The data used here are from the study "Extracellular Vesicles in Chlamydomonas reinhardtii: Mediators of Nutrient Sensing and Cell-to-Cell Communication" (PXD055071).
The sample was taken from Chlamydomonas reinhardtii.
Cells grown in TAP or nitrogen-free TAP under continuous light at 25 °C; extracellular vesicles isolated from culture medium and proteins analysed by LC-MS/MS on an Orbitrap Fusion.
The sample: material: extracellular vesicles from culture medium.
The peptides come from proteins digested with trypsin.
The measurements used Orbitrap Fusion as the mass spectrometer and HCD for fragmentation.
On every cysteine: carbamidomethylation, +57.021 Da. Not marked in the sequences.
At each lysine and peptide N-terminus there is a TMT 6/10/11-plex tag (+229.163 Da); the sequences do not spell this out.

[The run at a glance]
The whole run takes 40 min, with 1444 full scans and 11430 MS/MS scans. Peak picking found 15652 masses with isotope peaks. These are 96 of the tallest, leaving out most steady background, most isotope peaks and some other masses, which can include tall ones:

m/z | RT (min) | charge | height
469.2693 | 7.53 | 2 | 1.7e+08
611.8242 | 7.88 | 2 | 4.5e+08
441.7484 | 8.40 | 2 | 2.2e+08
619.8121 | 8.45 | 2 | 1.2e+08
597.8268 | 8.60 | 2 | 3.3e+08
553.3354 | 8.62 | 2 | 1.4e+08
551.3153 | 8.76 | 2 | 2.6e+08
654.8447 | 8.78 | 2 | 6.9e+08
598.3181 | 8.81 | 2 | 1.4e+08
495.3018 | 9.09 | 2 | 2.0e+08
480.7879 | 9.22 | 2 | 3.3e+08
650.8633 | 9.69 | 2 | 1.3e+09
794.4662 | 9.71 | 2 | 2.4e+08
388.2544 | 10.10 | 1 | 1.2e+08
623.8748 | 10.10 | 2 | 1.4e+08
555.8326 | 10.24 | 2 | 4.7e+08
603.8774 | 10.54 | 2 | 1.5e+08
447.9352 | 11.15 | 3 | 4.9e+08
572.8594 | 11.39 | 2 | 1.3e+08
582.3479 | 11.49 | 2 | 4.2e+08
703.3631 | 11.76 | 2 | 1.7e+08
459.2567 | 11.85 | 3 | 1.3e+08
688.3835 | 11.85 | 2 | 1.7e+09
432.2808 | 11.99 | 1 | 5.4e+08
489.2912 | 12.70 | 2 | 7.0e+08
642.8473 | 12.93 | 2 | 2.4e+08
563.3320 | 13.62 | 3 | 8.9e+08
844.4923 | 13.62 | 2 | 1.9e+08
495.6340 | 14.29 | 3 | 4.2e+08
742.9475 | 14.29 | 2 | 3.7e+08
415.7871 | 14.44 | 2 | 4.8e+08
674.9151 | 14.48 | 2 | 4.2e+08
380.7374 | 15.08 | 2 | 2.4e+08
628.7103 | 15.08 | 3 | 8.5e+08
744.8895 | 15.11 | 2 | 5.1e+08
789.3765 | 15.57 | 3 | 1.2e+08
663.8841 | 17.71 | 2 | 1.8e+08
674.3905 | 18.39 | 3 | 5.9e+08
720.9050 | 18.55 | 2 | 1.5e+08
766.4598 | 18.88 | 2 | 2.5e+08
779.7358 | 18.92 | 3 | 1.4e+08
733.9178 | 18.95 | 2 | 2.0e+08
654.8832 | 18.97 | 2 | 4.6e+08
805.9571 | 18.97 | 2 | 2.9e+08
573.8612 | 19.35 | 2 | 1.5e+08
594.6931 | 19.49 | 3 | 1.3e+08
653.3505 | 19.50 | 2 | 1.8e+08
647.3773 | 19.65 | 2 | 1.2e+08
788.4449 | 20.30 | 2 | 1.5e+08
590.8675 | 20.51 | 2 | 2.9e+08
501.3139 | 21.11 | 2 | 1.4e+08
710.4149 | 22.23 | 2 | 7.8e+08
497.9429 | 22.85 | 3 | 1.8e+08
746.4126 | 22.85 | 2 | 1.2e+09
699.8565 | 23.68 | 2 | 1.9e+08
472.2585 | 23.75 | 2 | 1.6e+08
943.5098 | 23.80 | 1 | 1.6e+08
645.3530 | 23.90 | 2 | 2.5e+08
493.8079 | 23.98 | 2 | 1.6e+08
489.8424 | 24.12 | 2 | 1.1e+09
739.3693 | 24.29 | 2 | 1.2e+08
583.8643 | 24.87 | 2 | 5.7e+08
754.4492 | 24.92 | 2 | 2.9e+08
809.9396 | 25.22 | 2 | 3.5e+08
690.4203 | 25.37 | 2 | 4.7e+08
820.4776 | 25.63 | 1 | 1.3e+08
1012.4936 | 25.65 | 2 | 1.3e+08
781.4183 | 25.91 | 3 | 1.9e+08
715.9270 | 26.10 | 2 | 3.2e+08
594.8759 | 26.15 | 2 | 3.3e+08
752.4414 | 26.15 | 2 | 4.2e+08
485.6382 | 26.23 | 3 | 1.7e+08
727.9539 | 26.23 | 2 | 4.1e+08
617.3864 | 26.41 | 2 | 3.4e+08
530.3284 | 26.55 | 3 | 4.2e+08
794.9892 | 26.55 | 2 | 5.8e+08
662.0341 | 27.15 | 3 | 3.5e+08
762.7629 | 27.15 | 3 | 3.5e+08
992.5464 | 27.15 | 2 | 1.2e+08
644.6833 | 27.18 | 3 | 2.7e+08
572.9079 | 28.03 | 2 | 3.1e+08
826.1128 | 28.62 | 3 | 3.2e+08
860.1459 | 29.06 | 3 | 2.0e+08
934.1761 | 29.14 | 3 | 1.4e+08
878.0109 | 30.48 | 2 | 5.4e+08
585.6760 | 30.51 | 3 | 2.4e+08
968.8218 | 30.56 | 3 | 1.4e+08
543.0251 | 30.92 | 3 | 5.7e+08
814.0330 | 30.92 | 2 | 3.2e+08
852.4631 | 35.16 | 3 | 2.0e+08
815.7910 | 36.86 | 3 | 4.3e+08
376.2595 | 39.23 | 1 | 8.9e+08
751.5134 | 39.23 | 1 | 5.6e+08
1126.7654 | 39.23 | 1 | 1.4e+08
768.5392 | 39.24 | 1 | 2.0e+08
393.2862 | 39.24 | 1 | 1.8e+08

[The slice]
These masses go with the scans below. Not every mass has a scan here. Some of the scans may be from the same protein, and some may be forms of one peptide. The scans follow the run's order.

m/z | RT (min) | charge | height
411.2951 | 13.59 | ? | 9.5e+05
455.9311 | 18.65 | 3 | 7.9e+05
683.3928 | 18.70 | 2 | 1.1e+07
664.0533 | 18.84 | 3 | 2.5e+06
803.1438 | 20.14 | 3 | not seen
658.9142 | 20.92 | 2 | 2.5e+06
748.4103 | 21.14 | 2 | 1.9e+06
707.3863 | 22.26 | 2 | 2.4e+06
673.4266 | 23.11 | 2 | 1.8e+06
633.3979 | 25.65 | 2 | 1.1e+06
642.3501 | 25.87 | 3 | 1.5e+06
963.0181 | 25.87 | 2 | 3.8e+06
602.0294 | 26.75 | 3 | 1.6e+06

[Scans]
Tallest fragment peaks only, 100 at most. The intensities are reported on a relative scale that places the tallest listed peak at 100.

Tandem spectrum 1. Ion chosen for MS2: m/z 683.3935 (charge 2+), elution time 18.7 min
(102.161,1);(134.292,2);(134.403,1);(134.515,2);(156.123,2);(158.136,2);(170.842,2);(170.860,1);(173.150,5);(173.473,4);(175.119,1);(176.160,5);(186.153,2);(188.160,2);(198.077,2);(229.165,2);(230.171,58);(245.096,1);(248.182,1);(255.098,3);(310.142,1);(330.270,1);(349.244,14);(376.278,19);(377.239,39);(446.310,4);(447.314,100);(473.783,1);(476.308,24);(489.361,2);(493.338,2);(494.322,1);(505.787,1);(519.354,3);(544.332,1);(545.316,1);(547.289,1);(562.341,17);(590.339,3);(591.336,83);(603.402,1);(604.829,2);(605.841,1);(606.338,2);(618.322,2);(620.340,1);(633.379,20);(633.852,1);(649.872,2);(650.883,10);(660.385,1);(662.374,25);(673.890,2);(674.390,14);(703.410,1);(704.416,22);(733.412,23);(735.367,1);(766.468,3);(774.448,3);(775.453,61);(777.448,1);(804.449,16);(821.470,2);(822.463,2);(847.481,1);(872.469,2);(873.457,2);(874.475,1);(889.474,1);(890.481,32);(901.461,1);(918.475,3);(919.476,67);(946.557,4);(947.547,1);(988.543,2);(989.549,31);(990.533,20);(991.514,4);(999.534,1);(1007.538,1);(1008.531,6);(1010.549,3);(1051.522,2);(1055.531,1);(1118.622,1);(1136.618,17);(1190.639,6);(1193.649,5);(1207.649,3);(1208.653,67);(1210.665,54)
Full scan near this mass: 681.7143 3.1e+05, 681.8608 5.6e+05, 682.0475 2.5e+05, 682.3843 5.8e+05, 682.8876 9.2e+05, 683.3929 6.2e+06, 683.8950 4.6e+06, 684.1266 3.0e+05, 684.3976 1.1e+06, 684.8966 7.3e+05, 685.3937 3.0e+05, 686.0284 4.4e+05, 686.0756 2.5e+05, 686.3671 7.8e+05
Top hit: FVDAAADAK
Reliability: very high, 99%
Peaks accounted for: 230.171 intact tag, 349.244 a1, 376.278 y1, 377.239 b1, 447.314 y2, 476.308 b2, 544.332 y3-H2O, 545.316 y3-NH3, 562.341 y3, 591.336 b3, 633.379 y4, 662.374 b4, 674.390 prec-H2O^2, 704.416 y5, 733.412 b5, 775.453 y6, 804.449 b6, 872.469 y7-H2O, 873.457 y7-NH3, 890.481 y7, 901.461 b7-H2O, 919.476 b7, 989.549 y8

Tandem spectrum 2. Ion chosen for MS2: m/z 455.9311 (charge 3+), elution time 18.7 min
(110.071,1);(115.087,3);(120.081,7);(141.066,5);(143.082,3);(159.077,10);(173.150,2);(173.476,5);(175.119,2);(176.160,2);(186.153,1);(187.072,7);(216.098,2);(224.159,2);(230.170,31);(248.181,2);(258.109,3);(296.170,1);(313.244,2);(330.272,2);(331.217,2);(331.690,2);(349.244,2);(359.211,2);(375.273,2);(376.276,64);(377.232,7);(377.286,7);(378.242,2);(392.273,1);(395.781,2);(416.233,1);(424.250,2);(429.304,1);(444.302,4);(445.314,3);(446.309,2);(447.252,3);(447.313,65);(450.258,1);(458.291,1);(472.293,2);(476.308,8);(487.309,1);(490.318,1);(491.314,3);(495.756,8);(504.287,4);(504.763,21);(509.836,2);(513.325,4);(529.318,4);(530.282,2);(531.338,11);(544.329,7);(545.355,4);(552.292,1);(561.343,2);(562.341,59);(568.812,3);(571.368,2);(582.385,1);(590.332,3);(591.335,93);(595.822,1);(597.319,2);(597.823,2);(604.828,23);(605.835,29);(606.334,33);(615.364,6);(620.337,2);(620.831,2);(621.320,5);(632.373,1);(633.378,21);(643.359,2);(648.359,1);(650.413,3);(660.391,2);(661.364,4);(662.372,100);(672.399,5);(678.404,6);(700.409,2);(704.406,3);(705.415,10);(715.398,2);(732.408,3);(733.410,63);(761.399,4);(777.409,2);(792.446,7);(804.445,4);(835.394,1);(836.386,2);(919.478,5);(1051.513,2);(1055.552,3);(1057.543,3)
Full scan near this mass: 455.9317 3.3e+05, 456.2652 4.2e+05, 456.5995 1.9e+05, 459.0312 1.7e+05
The same neutral mass as scan 1, in a different charge state and at about the same time. Shared peaks include scan 1's b4, b5, b6, b7, y1, y2, y3 and y4.
Top hit: FVDAAADAK
Reliability: very high, 99%
Peaks accounted for: 115.087 int AA-CO, 120.081 imm(F), 143.082 int AA, 159.077 int DA-CO, 187.072 int DA, 224.159 y2^2, 230.170 intact tag, 258.109 int DAA, 349.244 a1, 376.276 y1, 429.304 y2-H2O, 447.313 y2, 450.258 prec-NH3^3, 476.308 b2, 544.329 y3-H2O, 562.341 y3, 591.335 b3, 615.364 y4-H2O, 633.378 y4, 662.372 b4, 705.415 a5, 715.398 b5-H2O, 733.410 b5, 804.445 b6, 919.478 b7

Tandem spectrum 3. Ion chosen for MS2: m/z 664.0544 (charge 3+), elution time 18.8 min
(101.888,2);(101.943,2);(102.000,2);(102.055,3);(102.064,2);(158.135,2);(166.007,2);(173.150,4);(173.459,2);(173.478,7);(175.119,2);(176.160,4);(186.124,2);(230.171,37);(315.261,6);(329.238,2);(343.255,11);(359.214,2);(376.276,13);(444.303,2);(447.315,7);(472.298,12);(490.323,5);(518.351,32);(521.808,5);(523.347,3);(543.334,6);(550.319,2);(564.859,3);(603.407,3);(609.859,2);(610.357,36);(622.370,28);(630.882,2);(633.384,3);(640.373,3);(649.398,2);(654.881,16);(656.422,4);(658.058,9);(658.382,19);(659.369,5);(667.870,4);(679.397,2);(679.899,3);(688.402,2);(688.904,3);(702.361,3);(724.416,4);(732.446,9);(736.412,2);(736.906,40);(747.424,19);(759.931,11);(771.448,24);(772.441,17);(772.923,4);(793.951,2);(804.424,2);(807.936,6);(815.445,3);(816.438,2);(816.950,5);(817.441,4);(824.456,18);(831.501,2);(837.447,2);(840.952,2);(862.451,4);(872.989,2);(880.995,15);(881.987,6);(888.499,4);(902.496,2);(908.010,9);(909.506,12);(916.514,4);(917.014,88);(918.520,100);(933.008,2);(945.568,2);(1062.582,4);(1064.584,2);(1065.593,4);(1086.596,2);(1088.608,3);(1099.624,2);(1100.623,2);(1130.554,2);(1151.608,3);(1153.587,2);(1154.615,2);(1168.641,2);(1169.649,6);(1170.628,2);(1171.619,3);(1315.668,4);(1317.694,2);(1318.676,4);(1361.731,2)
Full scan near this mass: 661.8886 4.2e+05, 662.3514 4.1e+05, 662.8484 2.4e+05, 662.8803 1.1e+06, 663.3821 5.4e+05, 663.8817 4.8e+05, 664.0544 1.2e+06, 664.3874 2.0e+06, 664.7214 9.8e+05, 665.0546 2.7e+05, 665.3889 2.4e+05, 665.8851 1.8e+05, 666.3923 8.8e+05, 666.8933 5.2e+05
Top hit: IEALDKDNDAAK
Reliability: very high, 99%
Peaks accounted for: 102.055 imm(E), 230.171 intact tag, 315.261 a1, 343.255 b1, 376.276 y1, 444.303 a2, 447.315 y2, 472.298 b2, 518.351 y3, 543.334 b3, 564.859 b6^2, 610.357 y7^2, 622.370 b7^2, 633.384 y4, 656.422 b4, 658.058 prec-H2O^3, 658.382 prec-NH3^3, 667.870 y8^2, 679.397 b8^2, 679.899 b8^2 13C, 702.361 int DKDN, 724.416 y9^2, 736.906 b9^2, 747.424 y5, 759.931 y10^2, 771.448 b5, 807.936 b11^2, 815.445 y11-H2O^2, 824.456 y11^2, 862.451 y6, 1317.694 y8-NH3

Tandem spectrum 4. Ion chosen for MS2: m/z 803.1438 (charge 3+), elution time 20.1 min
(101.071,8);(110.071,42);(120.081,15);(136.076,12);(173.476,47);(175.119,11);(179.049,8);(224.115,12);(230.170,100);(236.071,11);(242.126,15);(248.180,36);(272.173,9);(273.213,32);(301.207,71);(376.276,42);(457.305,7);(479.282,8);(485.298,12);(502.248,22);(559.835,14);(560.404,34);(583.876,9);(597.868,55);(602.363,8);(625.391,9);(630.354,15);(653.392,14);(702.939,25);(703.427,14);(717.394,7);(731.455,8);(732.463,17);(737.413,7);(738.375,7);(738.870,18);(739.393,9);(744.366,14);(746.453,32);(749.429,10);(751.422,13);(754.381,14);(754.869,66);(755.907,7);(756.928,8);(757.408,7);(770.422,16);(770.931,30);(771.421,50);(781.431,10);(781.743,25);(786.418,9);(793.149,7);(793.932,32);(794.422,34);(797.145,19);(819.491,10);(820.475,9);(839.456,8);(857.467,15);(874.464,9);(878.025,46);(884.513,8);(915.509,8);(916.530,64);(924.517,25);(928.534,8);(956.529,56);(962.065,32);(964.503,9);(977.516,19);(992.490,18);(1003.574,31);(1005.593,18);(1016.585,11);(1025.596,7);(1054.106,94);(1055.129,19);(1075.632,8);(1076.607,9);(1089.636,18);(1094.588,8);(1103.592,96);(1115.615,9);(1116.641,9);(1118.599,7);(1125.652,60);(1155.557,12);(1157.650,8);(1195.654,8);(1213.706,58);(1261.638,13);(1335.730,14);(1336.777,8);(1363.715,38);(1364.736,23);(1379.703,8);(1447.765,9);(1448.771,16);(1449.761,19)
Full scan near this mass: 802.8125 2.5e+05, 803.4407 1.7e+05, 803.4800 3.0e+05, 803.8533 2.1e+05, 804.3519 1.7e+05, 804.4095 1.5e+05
Top hit: APSPAPSKPLSPSGDALK
Reliability: very high, 99%
Peaks accounted for: 230.170 intact tag, 273.213 a1, 301.207 b1, 376.276 y1, 457.305 a3, 485.298 b3, 560.404 y3, 597.868 b8^2, 625.391 a5, 653.392 b5, 702.939 b10^2, 746.453 b11^2, 797.145 prec-H2O^3, 819.491 y6, 878.025 y13^2, 915.509 b15-H2O^2, 916.530 y7, 924.517 b15^2, 962.065 y15^2, 1003.574 y8, 1005.593 y16^2, 1016.585 b17^2, 1054.106 y17^2, 1116.641 y9, 1213.706 y10

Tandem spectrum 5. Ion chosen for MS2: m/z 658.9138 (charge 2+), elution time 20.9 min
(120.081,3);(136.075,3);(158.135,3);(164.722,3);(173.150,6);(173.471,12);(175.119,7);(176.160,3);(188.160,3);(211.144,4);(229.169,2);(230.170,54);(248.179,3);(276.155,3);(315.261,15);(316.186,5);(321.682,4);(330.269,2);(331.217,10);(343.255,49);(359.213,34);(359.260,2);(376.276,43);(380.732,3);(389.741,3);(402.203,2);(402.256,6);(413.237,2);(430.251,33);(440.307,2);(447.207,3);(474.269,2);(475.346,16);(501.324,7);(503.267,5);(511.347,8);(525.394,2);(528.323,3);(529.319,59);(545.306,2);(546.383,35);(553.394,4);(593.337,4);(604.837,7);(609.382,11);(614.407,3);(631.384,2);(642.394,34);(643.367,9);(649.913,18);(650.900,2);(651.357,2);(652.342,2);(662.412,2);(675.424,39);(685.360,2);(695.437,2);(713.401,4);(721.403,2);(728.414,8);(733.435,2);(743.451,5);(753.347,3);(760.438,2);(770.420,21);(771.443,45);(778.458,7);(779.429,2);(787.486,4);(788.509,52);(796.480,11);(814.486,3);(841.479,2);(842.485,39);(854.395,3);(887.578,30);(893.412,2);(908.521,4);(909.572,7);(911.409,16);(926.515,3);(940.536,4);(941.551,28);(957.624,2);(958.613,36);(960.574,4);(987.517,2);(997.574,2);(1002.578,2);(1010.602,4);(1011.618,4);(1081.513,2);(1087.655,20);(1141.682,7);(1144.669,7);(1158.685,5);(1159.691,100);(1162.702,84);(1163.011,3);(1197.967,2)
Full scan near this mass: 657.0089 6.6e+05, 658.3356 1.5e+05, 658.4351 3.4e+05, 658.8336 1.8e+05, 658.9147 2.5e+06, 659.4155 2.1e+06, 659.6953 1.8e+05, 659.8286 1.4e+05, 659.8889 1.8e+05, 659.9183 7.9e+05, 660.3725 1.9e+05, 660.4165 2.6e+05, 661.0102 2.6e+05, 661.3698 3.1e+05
Top hit: EAVIEAVK
Reliability: very high, 99%
Peaks accounted for: 230.170 intact tag, 331.217 a1, 359.213 b1, 376.276 y1, 402.256 a2, 413.237 int AVIE, 430.251 b2, 475.346 y2, 501.324 a3, 529.319 b3, 546.383 y3, 649.913 prec-H2O^2, 675.424 y4, 743.451 a5, 771.443 b5, 788.509 y5, 814.486 a6, 842.485 b6, 887.578 y6, 941.551 b7, 958.613 y7

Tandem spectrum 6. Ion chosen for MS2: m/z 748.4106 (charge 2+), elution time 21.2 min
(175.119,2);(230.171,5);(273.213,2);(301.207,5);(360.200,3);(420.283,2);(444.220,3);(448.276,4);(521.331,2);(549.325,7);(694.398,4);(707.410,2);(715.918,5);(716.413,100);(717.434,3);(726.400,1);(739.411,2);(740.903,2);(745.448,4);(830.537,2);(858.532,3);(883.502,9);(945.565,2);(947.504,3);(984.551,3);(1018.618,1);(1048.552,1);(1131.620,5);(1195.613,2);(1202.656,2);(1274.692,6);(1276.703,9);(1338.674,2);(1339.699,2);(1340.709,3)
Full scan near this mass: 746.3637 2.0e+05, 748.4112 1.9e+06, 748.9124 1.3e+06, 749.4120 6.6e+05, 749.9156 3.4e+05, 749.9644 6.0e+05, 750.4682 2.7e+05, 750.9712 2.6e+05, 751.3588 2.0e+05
Top hit: AFTPVISTM(ox)AGR
Reliability: very high, 99%
Peaks accounted for: 175.119 y1, 230.171 intact tag, 273.213 a1, 301.207 b1, 420.283 a2, 448.276 b2, 521.331 a3, 549.325 b3, 716.413 prec-CH4SO^2, 739.411 prec-H2O^2, 745.448 b5, 830.537 a6, 858.532 b6, 883.502 y9-CH4SO, 945.565 b7, 947.504 y9, 984.551 y10-CH4SO, 1048.552 y10, 1131.620 y11-CH4SO, 1195.613 y11

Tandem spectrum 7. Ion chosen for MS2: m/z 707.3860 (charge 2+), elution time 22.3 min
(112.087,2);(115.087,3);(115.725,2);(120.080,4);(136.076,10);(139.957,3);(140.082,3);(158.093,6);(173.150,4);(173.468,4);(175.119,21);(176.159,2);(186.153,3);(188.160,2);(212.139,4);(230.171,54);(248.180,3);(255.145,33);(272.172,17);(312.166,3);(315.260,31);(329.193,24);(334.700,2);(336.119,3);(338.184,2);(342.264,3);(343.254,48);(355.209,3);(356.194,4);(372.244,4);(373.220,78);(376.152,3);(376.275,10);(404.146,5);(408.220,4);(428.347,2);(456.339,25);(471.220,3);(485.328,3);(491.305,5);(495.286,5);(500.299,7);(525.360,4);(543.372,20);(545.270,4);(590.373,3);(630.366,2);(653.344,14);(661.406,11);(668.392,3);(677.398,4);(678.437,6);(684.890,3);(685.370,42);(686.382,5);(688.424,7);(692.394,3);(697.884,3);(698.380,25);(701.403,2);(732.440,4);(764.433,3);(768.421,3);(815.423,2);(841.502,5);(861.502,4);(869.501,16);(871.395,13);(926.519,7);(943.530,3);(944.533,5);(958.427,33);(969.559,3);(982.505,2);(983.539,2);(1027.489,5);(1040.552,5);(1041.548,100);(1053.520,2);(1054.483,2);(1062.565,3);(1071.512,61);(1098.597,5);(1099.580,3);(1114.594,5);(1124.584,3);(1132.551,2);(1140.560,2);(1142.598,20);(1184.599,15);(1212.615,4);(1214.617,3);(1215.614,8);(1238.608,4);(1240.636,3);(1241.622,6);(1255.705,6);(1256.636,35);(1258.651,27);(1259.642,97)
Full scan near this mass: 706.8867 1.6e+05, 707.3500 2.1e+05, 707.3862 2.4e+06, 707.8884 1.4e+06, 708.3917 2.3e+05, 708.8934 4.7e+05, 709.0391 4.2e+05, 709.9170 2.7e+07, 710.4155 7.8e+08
Top hit: ILSYYGDTPR
Reliability: very high, 99%
Peaks accounted for: 112.087 imm(R-NH3), 136.076 imm(Y), 158.093 y1-NH3, 175.119 y1, 230.171 intact tag, 255.145 y2-NH3, 272.172 y2, 315.260 a1, 336.119 int YGD, 343.254 b1, 355.209 y3-H2O, 356.194 y3-NH3, 373.220 y3, 428.347 a2, 456.339 b2, 471.220 y4-NH3, 525.360 b3-H2O, 543.372 b3, 545.270 y5, 688.424 b4-H2O, 698.380 prec-H2O^2, 841.502 a5, 869.501 b5, 871.395 y7, 926.519 b6, 958.427 y8, 1041.548 b7, 1054.483 y9-NH3, 1071.512 y9, 1114.594 a8, 1124.584 b8-H2O, 1142.598 b8

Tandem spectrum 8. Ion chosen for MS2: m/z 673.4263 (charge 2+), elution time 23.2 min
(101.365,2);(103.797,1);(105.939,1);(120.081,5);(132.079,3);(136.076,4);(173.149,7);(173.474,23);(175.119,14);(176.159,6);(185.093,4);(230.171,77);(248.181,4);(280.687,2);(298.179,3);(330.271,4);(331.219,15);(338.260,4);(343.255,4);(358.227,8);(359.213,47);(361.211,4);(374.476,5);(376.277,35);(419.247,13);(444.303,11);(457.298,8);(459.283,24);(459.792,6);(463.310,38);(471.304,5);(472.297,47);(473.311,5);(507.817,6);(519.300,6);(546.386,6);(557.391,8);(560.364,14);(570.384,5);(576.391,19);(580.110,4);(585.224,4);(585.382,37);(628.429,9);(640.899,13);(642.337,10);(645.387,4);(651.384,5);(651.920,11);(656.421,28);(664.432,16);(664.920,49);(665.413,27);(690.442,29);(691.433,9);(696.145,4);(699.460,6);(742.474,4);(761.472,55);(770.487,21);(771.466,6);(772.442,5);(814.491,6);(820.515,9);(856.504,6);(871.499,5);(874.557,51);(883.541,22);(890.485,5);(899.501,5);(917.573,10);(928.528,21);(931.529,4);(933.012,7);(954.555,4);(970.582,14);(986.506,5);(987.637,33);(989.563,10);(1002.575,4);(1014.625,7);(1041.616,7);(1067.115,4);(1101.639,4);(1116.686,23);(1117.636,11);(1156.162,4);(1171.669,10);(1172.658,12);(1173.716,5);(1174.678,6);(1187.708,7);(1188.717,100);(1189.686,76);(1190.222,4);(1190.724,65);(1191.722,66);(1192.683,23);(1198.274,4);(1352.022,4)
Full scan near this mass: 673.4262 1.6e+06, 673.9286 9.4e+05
Top hit: EIIANLSK
Reliability: very high, 99%
Peaks accounted for: 230.171 intact tag, 331.219 a1, 359.213 b1, 376.277 y1, 444.303 a2, 463.310 y2, 472.297 b2, 557.391 a3, 576.391 y3, 585.382 b3, 656.421 b4, 664.432 prec-H2O^2, 664.920 prec-NH3^2, 690.442 y4, 761.472 y5, 874.557 y6, 883.541 b6, 970.582 b7, 987.637 y7

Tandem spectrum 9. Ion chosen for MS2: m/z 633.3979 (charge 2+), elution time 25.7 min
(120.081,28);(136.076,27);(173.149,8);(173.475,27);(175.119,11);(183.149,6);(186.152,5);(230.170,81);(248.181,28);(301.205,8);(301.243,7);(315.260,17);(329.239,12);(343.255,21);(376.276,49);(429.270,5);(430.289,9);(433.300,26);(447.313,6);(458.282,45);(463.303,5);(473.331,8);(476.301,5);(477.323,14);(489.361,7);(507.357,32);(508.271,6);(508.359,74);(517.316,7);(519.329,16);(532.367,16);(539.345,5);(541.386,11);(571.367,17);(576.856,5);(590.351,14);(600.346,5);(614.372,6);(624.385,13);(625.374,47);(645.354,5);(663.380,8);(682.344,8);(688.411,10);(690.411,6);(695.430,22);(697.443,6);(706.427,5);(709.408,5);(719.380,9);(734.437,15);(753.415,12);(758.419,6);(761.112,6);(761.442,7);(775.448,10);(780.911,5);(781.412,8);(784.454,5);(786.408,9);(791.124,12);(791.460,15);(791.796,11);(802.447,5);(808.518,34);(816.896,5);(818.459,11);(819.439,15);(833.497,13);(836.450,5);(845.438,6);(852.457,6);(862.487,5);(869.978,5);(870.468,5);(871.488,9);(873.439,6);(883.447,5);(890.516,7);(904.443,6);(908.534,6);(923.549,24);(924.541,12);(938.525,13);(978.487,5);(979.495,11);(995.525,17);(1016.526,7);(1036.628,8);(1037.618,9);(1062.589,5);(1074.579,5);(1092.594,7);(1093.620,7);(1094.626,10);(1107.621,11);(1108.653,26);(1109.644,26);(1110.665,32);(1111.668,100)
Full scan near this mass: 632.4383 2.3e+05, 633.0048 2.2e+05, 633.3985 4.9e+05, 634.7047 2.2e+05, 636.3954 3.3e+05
Top hit: IDLYVGK
Reliability: very high, 99%
Peaks accounted for: 136.076 imm(Y), 230.170 intact tag, 315.260 a1, 343.255 b1, 376.276 y1, 430.289 a2, 433.300 y2, 458.282 b2, 532.367 y3, 571.367 b3, 624.385 prec-H2O^2, 695.430 y4, 734.437 b4, 808.518 y5, 833.497 b5, 890.516 b6, 923.549 y6

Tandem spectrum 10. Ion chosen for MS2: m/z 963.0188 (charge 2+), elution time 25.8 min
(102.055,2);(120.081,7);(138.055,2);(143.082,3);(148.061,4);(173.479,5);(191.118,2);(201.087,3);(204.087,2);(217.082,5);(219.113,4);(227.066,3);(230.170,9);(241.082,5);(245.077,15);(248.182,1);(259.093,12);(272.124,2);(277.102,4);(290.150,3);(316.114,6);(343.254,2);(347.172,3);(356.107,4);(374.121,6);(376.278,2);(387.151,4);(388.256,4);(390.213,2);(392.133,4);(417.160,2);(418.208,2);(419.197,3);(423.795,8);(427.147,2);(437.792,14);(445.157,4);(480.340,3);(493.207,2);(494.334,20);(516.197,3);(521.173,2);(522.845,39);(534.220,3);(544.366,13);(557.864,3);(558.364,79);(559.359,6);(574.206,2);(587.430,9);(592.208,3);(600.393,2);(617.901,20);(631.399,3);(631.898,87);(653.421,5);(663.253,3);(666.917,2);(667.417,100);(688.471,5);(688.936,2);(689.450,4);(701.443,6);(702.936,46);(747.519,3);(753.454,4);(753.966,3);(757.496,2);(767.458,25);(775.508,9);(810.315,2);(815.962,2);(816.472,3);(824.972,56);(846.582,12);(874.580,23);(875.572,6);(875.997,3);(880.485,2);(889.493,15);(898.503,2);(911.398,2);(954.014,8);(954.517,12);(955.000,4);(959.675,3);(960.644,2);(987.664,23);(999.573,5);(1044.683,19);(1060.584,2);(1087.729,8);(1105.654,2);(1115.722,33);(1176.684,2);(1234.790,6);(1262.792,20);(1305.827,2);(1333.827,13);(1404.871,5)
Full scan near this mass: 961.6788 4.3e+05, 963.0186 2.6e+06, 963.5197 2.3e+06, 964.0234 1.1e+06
Top hit: KTSVLGAFAAEDEE
Reliability: very high, 99%
Peaks accounted for: 102.055 imm(E), 120.081 imm(F), 143.082 int AA, 148.061 y1, 191.118 int AF-CO, 201.087 int AE, 217.082 int ED-CO, 219.113 int AF, 227.066 int ED-H2O, 230.170 intact tag, 245.077 int ED, 259.093 y2-H2O, 272.124 int AAE, 277.102 y2, 290.150 int AFA, 316.114 int AED, 347.172 int GAFA, 374.121 y3-H2O, 387.151 int AAED, 392.133 y3, 419.197 int FAAE, 445.157 int AEDE, 521.173 y4, 558.364 b7^2, 574.206 y5-H2O, 587.430 b1, 592.208 y5, 631.898 b8^2, 663.253 y6, 667.417 b9^2, 688.471 b2, 702.936 b10^2, 747.519 a3, 757.496 b3-H2O, 767.458 b11^2, 775.508 b3, 810.315 y7, 815.962 b12-H2O^2, 824.972 b12^2, 846.582 a4, 874.580 b4, 880.485 b13-H2O^2, 889.493 b13^2, 954.014 prec-H2O^2, 954.517 prec-H2O^2 13C, 987.664 b5, 1044.683 b6, 1087.729 a7, 1115.722 b7, 1234.790 a8, 1262.792 b8, 1305.827 a9, 1333.827 b9, 1404.871 b10

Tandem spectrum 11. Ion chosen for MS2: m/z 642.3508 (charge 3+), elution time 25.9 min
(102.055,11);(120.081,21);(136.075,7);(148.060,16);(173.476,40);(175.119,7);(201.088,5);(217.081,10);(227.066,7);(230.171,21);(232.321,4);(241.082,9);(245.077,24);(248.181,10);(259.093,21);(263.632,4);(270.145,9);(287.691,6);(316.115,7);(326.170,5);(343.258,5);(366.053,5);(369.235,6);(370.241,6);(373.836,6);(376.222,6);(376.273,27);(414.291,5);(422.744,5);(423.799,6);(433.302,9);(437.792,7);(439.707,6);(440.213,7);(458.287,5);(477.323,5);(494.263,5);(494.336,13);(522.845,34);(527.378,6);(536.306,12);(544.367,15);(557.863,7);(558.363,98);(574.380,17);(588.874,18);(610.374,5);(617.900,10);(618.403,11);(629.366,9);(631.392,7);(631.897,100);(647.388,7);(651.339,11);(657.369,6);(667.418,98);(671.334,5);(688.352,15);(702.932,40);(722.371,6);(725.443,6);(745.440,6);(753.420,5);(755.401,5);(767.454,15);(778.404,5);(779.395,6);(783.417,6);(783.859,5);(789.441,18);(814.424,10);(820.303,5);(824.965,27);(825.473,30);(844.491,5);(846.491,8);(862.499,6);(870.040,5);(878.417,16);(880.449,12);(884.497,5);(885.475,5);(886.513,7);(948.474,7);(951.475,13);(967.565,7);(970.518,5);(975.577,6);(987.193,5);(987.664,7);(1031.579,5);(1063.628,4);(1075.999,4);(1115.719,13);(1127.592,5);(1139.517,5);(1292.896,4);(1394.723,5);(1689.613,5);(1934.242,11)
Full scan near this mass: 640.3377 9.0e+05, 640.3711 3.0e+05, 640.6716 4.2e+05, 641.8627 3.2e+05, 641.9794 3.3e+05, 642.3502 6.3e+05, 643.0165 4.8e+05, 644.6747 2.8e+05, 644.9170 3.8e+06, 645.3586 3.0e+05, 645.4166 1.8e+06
The same neutral mass as scan 10, in a different charge state and at about the same time. Recurring here: that scan's b7, b7^2, b8^2, b9^2, b10^2, b11^2, b12^2 and y1.
Top hit: KTSVLGAFAAEDEE
Reliability: very high, 99%
Peaks accounted for: 102.055 imm(E), 120.081 imm(F), 148.060 y1, 201.088 int AE, 217.081 int ED-CO, 227.066 int ED-H2O, 230.171 intact tag, 245.077 int ED, 259.093 y2-H2O, 316.115 int AED, 437.792 b4^2, 494.336 b5^2, 522.845 b6^2, 558.363 b7^2, 631.897 b8^2, 667.418 b9^2, 702.932 b10^2, 767.454 b11^2, 824.965 b12^2, 825.473 b12^2 13C, 987.664 b5, 1115.719 b7

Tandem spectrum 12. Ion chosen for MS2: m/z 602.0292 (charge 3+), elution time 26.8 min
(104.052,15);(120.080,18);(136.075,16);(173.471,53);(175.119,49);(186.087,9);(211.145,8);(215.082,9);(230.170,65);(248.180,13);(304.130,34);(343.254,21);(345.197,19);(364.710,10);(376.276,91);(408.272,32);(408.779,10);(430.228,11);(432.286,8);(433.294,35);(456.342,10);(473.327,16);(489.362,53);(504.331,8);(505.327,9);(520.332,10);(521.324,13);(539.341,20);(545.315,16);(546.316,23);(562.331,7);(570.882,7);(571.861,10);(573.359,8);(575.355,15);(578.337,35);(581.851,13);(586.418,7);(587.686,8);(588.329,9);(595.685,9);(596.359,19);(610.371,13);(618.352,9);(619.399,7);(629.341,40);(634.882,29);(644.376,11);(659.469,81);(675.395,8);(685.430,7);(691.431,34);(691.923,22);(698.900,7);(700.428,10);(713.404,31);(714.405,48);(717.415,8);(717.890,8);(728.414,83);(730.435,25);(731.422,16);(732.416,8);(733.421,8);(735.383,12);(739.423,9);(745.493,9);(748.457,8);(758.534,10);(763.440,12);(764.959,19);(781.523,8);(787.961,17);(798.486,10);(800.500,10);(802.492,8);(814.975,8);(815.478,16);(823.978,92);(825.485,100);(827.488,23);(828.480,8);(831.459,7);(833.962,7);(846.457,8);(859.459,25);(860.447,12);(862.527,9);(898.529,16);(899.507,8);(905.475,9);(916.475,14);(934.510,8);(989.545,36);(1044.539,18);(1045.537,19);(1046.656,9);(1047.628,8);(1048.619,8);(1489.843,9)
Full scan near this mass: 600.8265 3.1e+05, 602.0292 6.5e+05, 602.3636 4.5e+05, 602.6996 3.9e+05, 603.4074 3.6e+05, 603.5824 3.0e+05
Top hit: DLKPENILFTR
Reliability: moderate, 70%
Other possibilities: another sequence or form, very low, 30%
Peaks accounted for: 120.080 imm(F), 175.119 y1, 230.170 intact tag, 345.197 b1, 408.272 b3^2, 521.324 b5^2, 578.337 b6^2, 596.359 prec-NH3^3, 634.882 b7^2, 691.431 b8^2, 730.435 y10^2, 763.440 y6, 764.959 b9^2, 815.478 b10^2, 989.545 y8

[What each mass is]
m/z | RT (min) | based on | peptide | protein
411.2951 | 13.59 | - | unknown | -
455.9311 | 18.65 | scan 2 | FVDAAADAK | protein disulfide-isomerase (A8HQT1)
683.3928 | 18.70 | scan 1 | FVDAAADAK | protein disulfide-isomerase (A8HQT1)
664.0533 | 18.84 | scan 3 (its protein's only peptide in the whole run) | IEALDKDNDAAK | Uncharacterized protein (A8HUY7) (rests on one peptide)
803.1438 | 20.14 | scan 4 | APSPAPSKPLSPSGDALK | Protein kinase domain-containing protein (A0A2K3CNV4)
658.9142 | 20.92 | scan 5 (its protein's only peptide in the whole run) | EAVIEAVK | Proteasome subunit alpha type-3 (A8HP17) (rests on one peptide)
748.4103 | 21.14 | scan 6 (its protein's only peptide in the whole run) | AFTPVISTM(ox)AGR | Pherophorin domain-containing protein (A0A2K3CY13) (rests on one peptide)
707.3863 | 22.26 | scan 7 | ILSYYGDTPR | HDS
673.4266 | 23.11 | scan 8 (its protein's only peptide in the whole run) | EIIANLSK | Uncharacterized protein (A0A2K3D1T9) (rests on one peptide)
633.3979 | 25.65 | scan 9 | IDLYVGK | HDS
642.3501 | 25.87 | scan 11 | KTSVLGAFAAEDEE | protein disulfide-isomerase (A8HQT1)
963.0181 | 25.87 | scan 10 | KTSVLGAFAAEDEE | protein disulfide-isomerase (A8HQT1)
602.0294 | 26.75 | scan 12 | DLKPENILFTR (uncertain) | Protein kinase domain-containing protein (A0A2K3CNV4), if the peptide is right

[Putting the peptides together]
- Scans 1, 2, 10 and 11: 2 peptides of protein disulfide-isomerase (CHLRE_01g033550v5, A8HQT1). These scans cover residues 166-174 and 241-254 of its 254 residues.
- Scans 7 and 9: 2 peptides of 4-hydroxy-3-methylbut-2-en-1-yl diphosphate synthase (ferredoxin), chloroplastic (HDS, Q4VKB7). These scans cover residues 181-190 and 633-639 of its 681 residues.